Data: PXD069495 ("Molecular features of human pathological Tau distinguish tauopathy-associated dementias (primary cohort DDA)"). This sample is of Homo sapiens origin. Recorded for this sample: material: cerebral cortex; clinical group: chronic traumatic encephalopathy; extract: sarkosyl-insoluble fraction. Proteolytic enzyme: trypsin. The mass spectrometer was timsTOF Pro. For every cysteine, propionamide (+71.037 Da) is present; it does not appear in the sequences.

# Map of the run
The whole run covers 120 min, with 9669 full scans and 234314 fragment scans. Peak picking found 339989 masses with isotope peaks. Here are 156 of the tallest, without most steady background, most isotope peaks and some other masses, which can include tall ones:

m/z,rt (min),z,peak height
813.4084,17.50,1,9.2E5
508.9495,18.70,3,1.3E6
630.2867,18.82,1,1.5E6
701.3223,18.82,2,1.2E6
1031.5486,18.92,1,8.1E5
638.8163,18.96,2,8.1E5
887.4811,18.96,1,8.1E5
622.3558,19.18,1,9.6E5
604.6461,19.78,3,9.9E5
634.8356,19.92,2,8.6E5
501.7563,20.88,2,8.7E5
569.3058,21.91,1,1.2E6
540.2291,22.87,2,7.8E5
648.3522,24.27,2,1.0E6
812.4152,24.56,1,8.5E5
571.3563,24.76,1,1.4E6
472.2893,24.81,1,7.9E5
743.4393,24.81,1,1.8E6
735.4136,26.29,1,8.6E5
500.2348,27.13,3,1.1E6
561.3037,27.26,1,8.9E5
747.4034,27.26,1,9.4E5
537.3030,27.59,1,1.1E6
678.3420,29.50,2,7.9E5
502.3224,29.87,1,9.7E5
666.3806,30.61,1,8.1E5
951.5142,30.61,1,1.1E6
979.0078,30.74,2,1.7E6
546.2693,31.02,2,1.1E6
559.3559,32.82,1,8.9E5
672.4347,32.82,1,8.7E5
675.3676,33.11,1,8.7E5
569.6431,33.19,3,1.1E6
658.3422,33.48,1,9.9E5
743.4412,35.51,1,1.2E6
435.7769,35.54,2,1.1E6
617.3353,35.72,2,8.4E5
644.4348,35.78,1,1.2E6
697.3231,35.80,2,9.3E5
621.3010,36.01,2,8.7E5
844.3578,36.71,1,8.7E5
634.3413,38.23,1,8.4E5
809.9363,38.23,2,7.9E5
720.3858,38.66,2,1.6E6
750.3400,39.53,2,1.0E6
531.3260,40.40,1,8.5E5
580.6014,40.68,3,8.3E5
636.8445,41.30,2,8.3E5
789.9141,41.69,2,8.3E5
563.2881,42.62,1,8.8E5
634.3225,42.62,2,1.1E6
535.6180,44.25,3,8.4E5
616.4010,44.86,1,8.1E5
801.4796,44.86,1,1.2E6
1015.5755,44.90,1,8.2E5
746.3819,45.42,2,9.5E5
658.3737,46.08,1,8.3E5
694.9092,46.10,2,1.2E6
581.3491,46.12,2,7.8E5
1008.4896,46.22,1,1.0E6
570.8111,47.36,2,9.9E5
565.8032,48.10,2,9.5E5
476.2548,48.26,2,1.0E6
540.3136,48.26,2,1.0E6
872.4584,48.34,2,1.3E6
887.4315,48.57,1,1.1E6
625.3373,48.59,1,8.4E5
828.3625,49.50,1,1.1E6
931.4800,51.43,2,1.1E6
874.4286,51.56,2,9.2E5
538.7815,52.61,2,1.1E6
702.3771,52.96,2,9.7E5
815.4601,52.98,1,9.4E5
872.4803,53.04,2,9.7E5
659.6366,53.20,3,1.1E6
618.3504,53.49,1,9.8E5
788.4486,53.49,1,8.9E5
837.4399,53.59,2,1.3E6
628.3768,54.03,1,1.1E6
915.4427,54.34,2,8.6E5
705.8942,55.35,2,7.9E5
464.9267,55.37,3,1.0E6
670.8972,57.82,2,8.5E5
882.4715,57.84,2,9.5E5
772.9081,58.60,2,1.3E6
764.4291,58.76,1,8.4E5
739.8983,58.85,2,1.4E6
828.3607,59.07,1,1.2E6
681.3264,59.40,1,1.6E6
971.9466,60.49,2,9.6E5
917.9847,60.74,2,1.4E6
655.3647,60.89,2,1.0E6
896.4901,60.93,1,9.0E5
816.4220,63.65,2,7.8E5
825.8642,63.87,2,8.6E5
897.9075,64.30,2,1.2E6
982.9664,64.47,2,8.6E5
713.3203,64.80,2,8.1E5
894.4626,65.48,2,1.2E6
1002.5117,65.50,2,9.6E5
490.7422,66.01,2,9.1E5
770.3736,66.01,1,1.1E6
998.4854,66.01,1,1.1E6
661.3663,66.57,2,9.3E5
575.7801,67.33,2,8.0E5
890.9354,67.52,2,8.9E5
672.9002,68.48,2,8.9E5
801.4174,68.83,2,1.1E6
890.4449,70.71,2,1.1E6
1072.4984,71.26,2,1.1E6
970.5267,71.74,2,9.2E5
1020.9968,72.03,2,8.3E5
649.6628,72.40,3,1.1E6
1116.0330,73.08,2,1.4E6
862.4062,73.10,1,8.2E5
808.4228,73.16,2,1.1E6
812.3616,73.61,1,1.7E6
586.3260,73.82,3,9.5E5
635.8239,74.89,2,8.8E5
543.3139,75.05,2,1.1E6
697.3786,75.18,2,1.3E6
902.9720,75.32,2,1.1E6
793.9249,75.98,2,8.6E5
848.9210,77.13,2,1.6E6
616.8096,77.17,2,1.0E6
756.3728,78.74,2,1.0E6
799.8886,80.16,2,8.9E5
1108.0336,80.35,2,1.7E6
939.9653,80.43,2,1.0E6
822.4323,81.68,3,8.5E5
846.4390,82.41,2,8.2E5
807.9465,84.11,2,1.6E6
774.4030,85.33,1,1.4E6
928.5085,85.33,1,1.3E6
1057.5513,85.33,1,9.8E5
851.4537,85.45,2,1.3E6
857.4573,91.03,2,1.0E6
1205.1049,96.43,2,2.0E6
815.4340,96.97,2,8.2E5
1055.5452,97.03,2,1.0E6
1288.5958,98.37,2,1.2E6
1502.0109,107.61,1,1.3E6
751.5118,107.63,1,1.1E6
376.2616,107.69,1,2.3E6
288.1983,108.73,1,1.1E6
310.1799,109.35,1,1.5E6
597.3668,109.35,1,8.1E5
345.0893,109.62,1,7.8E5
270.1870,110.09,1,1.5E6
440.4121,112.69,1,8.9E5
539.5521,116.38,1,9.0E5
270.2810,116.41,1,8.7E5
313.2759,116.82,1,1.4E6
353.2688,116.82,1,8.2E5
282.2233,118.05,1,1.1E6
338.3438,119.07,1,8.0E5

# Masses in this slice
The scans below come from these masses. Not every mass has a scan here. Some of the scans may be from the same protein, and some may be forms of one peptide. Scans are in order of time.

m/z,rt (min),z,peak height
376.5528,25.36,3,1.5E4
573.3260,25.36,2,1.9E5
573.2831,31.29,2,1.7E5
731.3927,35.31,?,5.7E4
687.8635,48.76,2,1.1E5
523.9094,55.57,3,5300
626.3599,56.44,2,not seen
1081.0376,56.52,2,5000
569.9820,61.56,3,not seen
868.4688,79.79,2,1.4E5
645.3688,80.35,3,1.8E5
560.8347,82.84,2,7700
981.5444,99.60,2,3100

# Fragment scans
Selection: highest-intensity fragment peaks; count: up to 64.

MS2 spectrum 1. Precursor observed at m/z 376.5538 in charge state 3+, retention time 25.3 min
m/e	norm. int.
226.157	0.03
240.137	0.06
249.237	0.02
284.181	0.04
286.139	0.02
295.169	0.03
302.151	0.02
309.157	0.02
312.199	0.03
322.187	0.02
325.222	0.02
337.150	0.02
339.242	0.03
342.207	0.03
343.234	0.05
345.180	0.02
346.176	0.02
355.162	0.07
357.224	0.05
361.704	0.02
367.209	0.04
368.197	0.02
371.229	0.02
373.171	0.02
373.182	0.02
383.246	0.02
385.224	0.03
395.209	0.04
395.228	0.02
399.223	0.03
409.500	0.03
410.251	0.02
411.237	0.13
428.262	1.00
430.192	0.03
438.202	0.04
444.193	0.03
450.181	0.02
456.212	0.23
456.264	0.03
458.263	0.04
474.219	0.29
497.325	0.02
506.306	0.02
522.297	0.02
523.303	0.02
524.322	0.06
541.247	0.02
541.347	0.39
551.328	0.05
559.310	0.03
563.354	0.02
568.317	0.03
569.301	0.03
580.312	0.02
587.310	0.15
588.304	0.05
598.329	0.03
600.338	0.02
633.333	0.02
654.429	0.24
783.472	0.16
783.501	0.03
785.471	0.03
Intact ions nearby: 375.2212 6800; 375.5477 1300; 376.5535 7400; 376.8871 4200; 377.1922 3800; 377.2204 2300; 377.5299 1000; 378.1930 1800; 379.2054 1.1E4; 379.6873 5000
Marked peaks:
357.22 → y3 +T[Dehydrated]VR
428.26 → y4 +A
541.35 → y5 +I
654.43 → y6 +L
783.47 → y7 +E
345.18 → b3 +TDK
474.22 → b4 +E
587.31 → b5 +L
410.25 → y4-H2O
411.24 → y4-NH3
524.32 → y5-NH3
456.21 → b4-H2O
569.30 → b5-H2O
559.31 → a5
355.16 → DKE-H2O internal
371.23 → KEL internal
373.17 → DKE internal
Suggested sequence: TDKELIAT[Dehydrated]VR
Conf.: 85%
Protein: Flotillin-2 (FLOT2, Q14254)

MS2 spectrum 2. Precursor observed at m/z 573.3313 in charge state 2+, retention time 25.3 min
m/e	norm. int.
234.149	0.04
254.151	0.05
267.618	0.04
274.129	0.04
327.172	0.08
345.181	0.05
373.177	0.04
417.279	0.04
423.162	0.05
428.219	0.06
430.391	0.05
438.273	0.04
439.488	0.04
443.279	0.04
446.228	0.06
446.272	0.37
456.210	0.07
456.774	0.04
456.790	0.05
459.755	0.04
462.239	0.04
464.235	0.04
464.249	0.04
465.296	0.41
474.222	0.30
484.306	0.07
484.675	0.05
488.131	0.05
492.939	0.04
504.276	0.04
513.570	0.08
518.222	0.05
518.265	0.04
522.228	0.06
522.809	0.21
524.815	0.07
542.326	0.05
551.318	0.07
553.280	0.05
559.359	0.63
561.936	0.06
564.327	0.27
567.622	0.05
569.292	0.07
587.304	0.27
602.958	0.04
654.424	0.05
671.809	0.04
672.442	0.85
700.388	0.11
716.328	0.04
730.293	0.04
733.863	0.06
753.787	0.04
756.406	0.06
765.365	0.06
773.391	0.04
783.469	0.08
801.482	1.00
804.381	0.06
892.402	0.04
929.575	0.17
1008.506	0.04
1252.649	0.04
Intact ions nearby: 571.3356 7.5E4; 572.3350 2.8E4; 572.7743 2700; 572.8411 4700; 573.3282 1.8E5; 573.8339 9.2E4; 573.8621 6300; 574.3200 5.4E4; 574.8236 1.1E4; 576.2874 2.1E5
Against scan 1, the neutral mass is about 18.01 Da heavier. The peaks in common include that scan's b3, b4 and b5. Shifted by that mass: that scan's y4 to 446.27, y5 to 559.36, y6 to 672.44, y7 to 801.48.
Marked peaks:
446.27 → y4
559.36 → y5 +I
672.44 → y6 +L
801.48 → y7 +E
929.58 → y8 +K
465.30 → y8++
522.81 → y9++ +D
345.18 → b3 +TDK
474.22 → b4 +E
587.30 → b5 +L
700.39 → b6 +I
542.33 → y5-NH3
654.42 → y6-H2O
783.47 → y7-H2O
456.77 → y8-NH3++
327.17 → b3-H2O
456.21 → b4-H2O
569.29 → b5-H2O
446.23 → a4
564.33 → precursor-H2O++
Suggested sequence: TDKELIATVR
Conf.: 99%
Protein: Flotillin-2 (FLOT2, Q14254)

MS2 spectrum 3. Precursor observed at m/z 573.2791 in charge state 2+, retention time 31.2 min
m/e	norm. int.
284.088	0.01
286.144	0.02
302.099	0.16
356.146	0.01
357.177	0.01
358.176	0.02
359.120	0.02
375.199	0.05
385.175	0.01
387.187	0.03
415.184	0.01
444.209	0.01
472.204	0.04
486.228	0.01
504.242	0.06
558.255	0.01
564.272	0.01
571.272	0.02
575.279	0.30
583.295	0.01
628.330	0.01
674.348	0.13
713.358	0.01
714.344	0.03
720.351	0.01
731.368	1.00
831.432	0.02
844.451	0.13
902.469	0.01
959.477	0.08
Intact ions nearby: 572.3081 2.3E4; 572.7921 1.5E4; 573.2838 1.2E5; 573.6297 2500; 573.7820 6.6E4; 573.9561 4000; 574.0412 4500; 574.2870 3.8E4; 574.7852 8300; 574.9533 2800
Marked peaks:
375.20 → y3 +AER
504.24 → y4 +E
575.28 → y5 +A
674.35 → y6 +V
731.37 → y7 +G
844.45 → y8 +I
959.48 → y9 +D
302.10 → b3 +DAD
415.18 → b4 +I
472.20 → b5 +G
571.27 → b6 +V
358.18 → y3-NH3
486.23 → y4-H2O
558.26 → y5-NH3
713.36 → y7-H2O
714.34 → y7-NH3
284.09 → b3-H2O
387.19 → a4
444.21 → a5
564.27 → precursor-H2O++
357.18 → ADIG internal
Suggested sequence: DADIGVAEAER
Conf.: 99%
Protein: Flotillin-2 (FLOT2, Q14254)

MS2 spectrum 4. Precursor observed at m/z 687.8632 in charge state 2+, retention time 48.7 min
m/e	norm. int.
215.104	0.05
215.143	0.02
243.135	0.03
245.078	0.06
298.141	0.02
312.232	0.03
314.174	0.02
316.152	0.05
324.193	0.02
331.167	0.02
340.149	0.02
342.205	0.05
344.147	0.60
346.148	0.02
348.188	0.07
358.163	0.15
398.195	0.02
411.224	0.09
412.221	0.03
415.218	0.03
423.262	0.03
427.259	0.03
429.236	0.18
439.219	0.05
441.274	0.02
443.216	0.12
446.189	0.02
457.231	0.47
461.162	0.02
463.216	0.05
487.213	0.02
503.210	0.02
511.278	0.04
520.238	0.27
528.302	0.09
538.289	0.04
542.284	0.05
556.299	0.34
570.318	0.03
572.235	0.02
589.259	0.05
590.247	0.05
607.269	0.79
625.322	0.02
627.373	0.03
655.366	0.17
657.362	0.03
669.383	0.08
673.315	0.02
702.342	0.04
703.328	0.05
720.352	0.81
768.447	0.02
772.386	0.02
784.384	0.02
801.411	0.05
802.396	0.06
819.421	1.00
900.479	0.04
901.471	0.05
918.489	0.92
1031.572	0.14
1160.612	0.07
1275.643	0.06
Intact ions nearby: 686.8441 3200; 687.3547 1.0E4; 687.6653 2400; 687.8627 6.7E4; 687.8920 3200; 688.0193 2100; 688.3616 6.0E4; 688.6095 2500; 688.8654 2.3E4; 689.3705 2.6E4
Marked peaks:
348.19 → y3 +NSK
463.22 → y4 +D
520.24 → y5 +G
607.27 → y6 +S
720.35 → y7 +L
819.42 → y8 +V
918.49 → y9 +V
1031.57 → y10 +I
1160.61 → y11 +E
1275.64 → y12 +D
215.10 → b2 +VD
344.15 → b3 +E
457.23 → b4 +I
556.30 → b5 +V
655.37 → b6 +V
768.45 → b7 +L
446.19 → y4-NH3
503.21 → y5-NH3
589.26 → y6-H2O
590.25 → y6-NH3
702.34 → y7-H2O
703.33 → y7-NH3
801.41 → y8-H2O
802.40 → y8-NH3
900.48 → y9-H2O
901.47 → y9-NH3
439.22 → b4-H2O
538.29 → b5-H2O
316.15 → a3
429.24 → a4
528.30 → a5
627.37 → a6
243.14 → EI internal
245.08 → DE internal
324.19 → EIV-H2O internal
340.15 → DEI-H2O internal
342.21 → EIV internal
358.16 → DEI internal
441.27 → EIVV internal
Suggested sequence: VDEIVVLSGDNSK
Conf.: 99%
Protein: Flotillin-2 (FLOT2, Q14254)

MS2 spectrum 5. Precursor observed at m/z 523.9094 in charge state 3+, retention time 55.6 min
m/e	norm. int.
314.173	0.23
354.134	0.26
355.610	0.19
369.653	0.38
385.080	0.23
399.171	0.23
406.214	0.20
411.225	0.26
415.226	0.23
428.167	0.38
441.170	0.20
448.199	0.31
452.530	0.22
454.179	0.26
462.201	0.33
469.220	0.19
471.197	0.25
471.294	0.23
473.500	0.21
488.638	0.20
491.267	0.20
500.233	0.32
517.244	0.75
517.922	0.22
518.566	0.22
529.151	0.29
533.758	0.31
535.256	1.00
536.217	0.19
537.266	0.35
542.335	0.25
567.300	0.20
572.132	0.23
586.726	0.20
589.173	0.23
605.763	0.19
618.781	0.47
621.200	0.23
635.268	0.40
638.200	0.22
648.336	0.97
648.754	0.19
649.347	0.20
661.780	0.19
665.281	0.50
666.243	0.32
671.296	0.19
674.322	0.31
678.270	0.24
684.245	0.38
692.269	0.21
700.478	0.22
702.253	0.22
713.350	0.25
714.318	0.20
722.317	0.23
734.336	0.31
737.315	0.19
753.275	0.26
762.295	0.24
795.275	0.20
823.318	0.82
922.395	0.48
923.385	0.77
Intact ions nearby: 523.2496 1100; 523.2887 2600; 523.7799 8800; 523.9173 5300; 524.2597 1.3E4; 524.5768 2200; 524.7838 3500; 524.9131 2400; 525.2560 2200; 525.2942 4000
Marked peaks:
406.21 → y4
535.26 → y5 +E
648.34 → y6 +I
536.22 → y10++
823.32 → b8
922.40 → b9 +V
517.24 → y5-H2O
411.23 → b4-NH3
314.17 → IEA internal
Suggested sequence: KIGEAEAAVIEAMGK + an iron(III) ion in place of three protons (+52.911 Da) (site open)
Conf.: 40%
Protein: Flotillin-2 (FLOT2, Q14254), if the peptide is right

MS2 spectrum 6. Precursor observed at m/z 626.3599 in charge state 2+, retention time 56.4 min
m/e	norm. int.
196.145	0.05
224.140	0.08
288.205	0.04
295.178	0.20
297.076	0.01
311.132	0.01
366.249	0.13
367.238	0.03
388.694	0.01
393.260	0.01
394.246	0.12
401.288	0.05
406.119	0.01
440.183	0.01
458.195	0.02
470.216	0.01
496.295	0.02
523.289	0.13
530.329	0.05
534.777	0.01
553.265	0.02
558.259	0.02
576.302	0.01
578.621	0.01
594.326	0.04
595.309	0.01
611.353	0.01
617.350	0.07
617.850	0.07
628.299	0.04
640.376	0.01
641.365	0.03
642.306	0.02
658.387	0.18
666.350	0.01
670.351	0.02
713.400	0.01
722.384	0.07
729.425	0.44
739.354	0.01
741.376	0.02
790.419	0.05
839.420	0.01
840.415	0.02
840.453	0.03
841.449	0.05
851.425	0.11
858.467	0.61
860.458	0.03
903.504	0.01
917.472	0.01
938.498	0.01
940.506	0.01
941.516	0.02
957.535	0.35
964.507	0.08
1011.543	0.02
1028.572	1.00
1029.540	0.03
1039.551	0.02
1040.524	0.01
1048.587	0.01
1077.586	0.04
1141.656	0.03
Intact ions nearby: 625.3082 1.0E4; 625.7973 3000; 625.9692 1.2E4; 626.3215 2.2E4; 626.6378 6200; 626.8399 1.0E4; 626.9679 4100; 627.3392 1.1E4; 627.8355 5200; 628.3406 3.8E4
Marked peaks: -
Suggested sequence: no confident match

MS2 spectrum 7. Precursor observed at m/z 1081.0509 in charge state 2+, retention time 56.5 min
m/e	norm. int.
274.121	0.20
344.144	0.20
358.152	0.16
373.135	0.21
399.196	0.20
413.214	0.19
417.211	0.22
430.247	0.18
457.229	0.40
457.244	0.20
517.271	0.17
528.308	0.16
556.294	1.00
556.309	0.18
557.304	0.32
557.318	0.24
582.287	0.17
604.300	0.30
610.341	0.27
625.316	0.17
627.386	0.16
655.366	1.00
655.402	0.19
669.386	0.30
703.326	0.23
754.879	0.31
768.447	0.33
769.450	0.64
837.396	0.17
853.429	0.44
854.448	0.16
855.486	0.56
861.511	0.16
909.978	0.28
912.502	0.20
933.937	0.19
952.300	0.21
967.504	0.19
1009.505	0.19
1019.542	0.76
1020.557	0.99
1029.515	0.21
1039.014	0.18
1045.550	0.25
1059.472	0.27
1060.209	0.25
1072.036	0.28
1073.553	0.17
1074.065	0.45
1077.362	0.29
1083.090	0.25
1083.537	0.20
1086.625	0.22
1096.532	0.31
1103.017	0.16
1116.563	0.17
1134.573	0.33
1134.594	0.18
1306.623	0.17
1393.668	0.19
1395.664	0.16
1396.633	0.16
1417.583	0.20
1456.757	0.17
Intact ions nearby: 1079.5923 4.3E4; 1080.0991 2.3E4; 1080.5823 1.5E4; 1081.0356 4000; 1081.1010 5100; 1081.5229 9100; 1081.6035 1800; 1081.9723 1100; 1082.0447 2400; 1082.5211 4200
Against scan 4, this peptide measures about 786.38 Da heavier. Shared peaks include scan 4's b3, b4, b5, b6 and b7. Shifted by that mass: that scan's y3 to 1134.57 (y10 here), y5 to 1306.62 (y12 here), y6 to 1393.67 (y13 here).
Marked peaks:
517.27 → y4
604.30 → y5 +S
1019.54 → y9
1134.57 → y10 +N[Deamidated]
1306.62 → y12 +GD
1393.67 → y13 +S
344.14 → b3 +VDE
457.23 → b4 +I
556.29 → b5 +V
655.37 → b6 +V
768.45 → b7 +L
855.49 → b8 +S
912.50 → b9 +G
1456.76 → b14
1116.56 → y10-H2O
1009.51 → b10-H2O
1072.04 → precursor-H2O++
Suggested sequence: VDEIVVLSGDN[Deamidated]SKVTSEVNR
Conf.: 99%
Protein: Flotillin-2 (FLOT2, Q14254)

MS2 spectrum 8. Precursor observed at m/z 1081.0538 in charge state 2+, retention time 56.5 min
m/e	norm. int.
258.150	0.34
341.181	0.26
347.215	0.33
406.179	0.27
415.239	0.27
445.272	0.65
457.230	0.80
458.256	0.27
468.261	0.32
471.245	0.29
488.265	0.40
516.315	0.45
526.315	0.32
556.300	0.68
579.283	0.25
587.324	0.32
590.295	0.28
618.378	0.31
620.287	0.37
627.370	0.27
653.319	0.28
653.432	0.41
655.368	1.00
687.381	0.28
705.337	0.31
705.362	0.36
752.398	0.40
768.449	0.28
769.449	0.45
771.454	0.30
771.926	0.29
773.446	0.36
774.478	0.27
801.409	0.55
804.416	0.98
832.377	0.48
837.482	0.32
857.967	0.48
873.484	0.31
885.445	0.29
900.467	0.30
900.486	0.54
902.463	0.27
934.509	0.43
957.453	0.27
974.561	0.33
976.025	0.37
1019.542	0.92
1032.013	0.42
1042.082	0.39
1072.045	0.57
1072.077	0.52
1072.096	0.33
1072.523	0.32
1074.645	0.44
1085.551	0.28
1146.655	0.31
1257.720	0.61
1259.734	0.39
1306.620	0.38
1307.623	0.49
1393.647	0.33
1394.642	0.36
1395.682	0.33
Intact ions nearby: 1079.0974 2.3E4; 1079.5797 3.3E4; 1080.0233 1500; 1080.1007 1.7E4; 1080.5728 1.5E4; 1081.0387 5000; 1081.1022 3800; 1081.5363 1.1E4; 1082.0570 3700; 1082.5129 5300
The same precursor as scan 7 and at about the same time. The peaks in common include scan 7's b4, b5, b6, b7, y9, y12 and y13.
Marked peaks:
705.36 → y6
804.42 → y7 +V
1019.54 → y9 +SK
1306.62 → y12 +GDN[Deamidated]
1393.65 → y13 +S
457.23 → b4
556.30 → b5 +V
655.37 → b6 +V
768.45 → b7 +L
900.49 → y17-H2O++
837.48 → b8-H2O
627.37 → a6
1072.05 → precursor-H2O++
1072.52 → precursor-NH3++
1307.62 → y12 isotope
1394.64 → y13 isotope
Suggested sequence: VDEIVVLSGDN[Deamidated]SKVTSEVNR
Conf.: 85%
Protein: Flotillin-2 (FLOT2, Q14254)

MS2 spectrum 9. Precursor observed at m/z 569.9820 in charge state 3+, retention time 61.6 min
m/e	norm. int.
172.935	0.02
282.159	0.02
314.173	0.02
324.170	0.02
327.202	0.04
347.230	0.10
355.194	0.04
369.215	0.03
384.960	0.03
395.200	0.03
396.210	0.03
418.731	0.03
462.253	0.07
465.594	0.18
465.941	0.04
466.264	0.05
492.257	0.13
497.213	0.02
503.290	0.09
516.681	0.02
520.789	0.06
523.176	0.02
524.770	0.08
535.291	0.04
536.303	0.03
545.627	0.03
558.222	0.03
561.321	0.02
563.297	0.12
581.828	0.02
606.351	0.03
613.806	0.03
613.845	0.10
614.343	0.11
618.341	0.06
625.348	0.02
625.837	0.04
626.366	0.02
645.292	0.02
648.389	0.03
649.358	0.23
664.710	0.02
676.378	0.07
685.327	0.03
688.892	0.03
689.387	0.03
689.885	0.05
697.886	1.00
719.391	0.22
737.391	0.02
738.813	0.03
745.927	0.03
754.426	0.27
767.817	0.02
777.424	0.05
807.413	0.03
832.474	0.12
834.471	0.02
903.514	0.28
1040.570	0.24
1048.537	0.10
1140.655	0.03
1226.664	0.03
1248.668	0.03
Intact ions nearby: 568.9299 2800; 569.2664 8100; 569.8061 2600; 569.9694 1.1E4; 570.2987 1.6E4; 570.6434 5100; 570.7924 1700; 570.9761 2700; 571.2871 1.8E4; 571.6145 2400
Marked peaks:
347.23 → y3 +LSK
462.25 → y4 +D
561.32 → y5 +V
618.34 → y6 +G
719.39 → y7 +T
832.47 → y8 +L
903.51 → y9 +A
1040.57 → y10 +H
520.79 → y10++
1226.66 → y12 +SV
613.85 → y12++
649.36 → y13++ +A
697.89 → y14++ +P
465.59 → y14+++
754.43 → y15++ +L
314.17 → b3 +AEL
355.19 → PASV internal
369.22 → LPAS internal
395.20 → ASVH internal
492.26 → PASVH internal
614.34 → y12++ isotope
Suggested sequence: AELPASVHALTGVDLSK
Conf.: 99%
Protein: Flotillin-2 (FLOT2, Q14254)

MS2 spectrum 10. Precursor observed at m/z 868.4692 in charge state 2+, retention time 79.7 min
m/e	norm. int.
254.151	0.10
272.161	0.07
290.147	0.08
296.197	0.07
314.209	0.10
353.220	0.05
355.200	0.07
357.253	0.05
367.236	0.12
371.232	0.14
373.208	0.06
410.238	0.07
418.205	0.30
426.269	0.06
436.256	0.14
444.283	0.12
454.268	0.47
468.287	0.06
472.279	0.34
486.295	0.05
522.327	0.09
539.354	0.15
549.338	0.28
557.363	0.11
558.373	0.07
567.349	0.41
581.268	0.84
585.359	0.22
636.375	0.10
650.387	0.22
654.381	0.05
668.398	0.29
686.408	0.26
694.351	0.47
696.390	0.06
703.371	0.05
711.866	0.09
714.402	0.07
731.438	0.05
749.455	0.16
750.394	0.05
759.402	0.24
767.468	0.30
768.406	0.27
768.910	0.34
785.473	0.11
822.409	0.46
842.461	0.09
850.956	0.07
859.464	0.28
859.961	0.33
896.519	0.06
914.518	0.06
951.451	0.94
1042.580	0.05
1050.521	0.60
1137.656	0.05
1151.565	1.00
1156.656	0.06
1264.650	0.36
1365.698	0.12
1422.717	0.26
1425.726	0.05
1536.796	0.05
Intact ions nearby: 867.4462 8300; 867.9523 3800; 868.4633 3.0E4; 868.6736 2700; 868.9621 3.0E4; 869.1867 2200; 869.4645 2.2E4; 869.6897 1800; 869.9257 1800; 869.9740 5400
Marked peaks:
290.15 → y2 +DR
418.21 → y3 +Q
581.27 → y4 +Y
694.35 → y5 +I
822.41 → y6 +Q
951.45 → y7 +E
1050.52 → y8 +V
1151.57 → y9 +T
1264.65 → y10 +L
1365.70 → y11 +T
1422.72 → y12 +G
711.87 → y12++
768.41 → y13++ +L
314.21 → b3 +SIL
371.23 → b4 +G
472.28 → b5 +T
585.36 → b6 +L
686.41 → b7 +T
785.47 → b8 +V
914.52 → b9 +E
1042.58 → b10 +Q
759.40 → y13-H2O++
296.20 → b3-H2O
353.22 → b4-H2O
454.27 → b5-H2O
567.35 → b6-H2O
668.40 → b7-H2O
767.47 → b8-H2O
896.52 → b9-H2O
1137.66 → b11-H2O
444.28 → a5
557.36 → a6
859.46 → precursor-H2O++
859.96 → precursor-NH3++
254.15 → LGT-H2O internal
272.16 → LGT internal
373.21 → GTLT internal
768.91 → y13++ isotope
Suggested sequence: SILGTLTVEQIYQDR
Conf.: 99%
Protein: Flotillin-2 (FLOT2, Q14254)

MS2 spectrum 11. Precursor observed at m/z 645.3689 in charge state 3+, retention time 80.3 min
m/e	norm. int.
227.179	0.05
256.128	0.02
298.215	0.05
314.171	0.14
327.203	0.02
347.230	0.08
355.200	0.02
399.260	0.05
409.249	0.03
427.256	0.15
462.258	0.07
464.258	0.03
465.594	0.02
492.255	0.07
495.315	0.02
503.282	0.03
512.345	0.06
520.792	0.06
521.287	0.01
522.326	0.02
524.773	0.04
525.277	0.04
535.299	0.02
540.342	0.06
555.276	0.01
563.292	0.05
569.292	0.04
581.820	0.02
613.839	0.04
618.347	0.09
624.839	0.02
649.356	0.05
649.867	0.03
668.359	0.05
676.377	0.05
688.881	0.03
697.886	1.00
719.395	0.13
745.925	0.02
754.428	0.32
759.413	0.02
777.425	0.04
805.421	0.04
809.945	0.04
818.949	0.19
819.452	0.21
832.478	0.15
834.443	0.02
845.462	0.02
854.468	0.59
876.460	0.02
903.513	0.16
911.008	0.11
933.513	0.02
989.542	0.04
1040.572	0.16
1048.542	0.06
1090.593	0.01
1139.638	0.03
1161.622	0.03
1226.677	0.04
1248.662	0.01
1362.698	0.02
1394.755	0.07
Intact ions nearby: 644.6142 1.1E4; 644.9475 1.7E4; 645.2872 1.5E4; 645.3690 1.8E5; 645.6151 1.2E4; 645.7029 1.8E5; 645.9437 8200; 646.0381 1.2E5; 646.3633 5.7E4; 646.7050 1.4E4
Compared with scan 9, this peptide measures about 226.16 Da heavier. The peaks in common include scan 9's y9, y10, y10++, y12, y12++, y13++, y14++ and y15++. Shifted by that mass: scan 9's b3 to 540.34 (b5 here).
Marked peaks:
347.23 → y3 +LSK
462.26 → y4 +D
618.35 → y6 +GV
719.40 → y7 +T
832.48 → y8 +L
903.51 → y9 +A
1040.57 → y10 +H
520.79 → y10++
1139.64 → y11 +V
1226.68 → y12 +S
613.84 → y12++
649.36 → y13++ +A
1394.76 → y14 +P
697.89 → y14++
754.43 → y15++ +L
818.95 → y16++ +E
854.47 → y17++ +A
911.01 → y18++ +L
227.18 → b2 +LL
298.22 → b3 +A
427.26 → b4 +E
540.34 → b5 +L
688.88 → y14-H2O++
745.93 → y15-NH3++
809.95 → y16-H2O++
845.46 → y17-H2O++
409.25 → b4-H2O
522.33 → b5-H2O
649.87 → b13-H2O++
399.26 → a4
512.35 → a5
256.13 → PAS internal
314.17 → LAE internal
355.20 → PASV internal
492.26 → PASVH internal
563.29 → PASVHA internal
819.45 → y16++ isotope
Suggested sequence: LLAELPASVHALTGVDLSK
Conf.: 99%
Protein: Flotillin-2 (FLOT2, Q14254)

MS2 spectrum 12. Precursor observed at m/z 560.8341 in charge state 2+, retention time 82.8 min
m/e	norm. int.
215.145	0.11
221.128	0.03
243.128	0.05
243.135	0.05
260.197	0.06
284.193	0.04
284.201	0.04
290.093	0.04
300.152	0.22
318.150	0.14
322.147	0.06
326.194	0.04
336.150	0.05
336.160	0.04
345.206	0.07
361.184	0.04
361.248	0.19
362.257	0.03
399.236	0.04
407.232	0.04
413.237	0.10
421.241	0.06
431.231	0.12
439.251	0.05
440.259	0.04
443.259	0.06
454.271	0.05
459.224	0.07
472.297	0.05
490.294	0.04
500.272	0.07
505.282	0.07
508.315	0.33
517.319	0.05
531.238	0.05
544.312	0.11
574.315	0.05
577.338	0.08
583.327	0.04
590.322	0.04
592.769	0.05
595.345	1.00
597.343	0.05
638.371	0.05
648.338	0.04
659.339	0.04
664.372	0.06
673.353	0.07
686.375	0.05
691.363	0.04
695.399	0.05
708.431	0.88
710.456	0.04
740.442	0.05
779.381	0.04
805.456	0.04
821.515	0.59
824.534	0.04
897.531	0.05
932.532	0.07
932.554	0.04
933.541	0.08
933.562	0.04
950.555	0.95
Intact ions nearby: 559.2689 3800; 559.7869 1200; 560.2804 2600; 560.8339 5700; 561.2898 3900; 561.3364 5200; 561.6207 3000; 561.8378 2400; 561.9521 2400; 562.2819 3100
Marked peaks:
260.20 → y2 +IK
361.25 → y3 +T
508.32 → y4 +F
595.35 → y5 +S
708.43 → y6 +L
821.52 → y7 +I
950.56 → y8 +E
300.15 → b3 +GIE
413.24 → b4 +I
577.34 → y5-H2O
932.55 → y8-H2O
933.54 → y8-NH3
243.14 → IE internal
933.56 → y8-H2O isotope
Suggested sequence: GIEILSFTIK
Conf.: 99%
Protein: Flotillin-2 (FLOT2, Q14254)

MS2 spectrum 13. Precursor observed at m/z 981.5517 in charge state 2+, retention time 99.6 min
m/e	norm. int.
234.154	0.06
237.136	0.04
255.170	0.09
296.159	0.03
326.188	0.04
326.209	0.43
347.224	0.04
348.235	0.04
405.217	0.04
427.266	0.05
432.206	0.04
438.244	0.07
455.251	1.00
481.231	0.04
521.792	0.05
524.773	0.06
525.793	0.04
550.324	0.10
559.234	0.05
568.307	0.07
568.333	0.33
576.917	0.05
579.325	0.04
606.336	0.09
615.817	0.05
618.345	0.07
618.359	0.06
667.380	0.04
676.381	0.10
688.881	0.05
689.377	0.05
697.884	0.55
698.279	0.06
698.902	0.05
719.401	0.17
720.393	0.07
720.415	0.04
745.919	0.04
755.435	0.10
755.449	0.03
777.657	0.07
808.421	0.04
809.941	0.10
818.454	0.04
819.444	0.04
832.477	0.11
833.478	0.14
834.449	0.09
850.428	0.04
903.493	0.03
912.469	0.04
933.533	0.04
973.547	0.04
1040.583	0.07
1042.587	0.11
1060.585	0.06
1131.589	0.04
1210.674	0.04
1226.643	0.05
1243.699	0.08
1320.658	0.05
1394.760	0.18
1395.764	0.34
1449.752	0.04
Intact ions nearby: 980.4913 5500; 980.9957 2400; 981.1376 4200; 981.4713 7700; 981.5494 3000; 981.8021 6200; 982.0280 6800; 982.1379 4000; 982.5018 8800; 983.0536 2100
Against scan 11, this peptide measures about 28.00 Da heavier. Shared peaks include scan 11's y3, y6, y7, y8, y10, y14 and y14++. Shifted by that mass: that scan's b4 to 455.25, b5 to 568.33.
Marked peaks:
347.22 → y3 +LSK
618.35 → y6 +GVD
719.40 → y7 +T
832.48 → y8 +L
1040.58 → y10 +HA
1394.76 → y14
697.88 → y14++
255.17 → b2 +[Formyl]-LL
326.21 → b3 +A
455.25 → b4 +E
568.33 → b5 +L
1243.70 → b12
688.88 → y14-H2O++
689.38 → y14-NH3++
745.92 → y15-NH3++
809.94 → y16-H2O++
550.32 → b5-H2O
237.14 → VH internal
Suggested sequence: [Formyl]-LLAELPASVHALTGVDLSK
Conf.: 90%
Protein: Flotillin-2 (FLOT2, Q14254)

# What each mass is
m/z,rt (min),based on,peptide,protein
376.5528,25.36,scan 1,TDKELIAT[Dehydrated]VR,FLOT2
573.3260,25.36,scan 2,TDKELIATVR,FLOT2
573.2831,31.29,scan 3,DADIGVAEAER,FLOT2
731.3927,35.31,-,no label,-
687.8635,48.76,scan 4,VDEIVVLSGDNSK,FLOT2
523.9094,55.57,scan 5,KIGEAEAAVIEAMGK with an iron(III) ion in place of three protons (+52.911 Da); the site is not settled (only a guess),"FLOT2, if the peptide is right"
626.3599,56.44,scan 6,no label,-
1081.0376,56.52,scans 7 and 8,VDEIVVLSGDN[Deamidated]SKVTSEVNR,FLOT2
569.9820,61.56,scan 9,AELPASVHALTGVDLSK,FLOT2
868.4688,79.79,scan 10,SILGTLTVEQIYQDR,FLOT2
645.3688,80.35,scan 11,LLAELPASVHALTGVDLSK,FLOT2
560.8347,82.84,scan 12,GIEILSFTIK,FLOT2
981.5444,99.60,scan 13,[Formyl]-LLAELPASVHALTGVDLSK,FLOT2

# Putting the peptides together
- Scans 1, 2, 3, 4, 7, 8, 9, 10, 11, 12 and 13: 8 peptides of Flotillin-2 (FLOT2, Q14254). These scans cover residues 113-127, 146-155, 178-188, 278-287 and 378-416 of its 428 residues. Scan 5 may belong here too.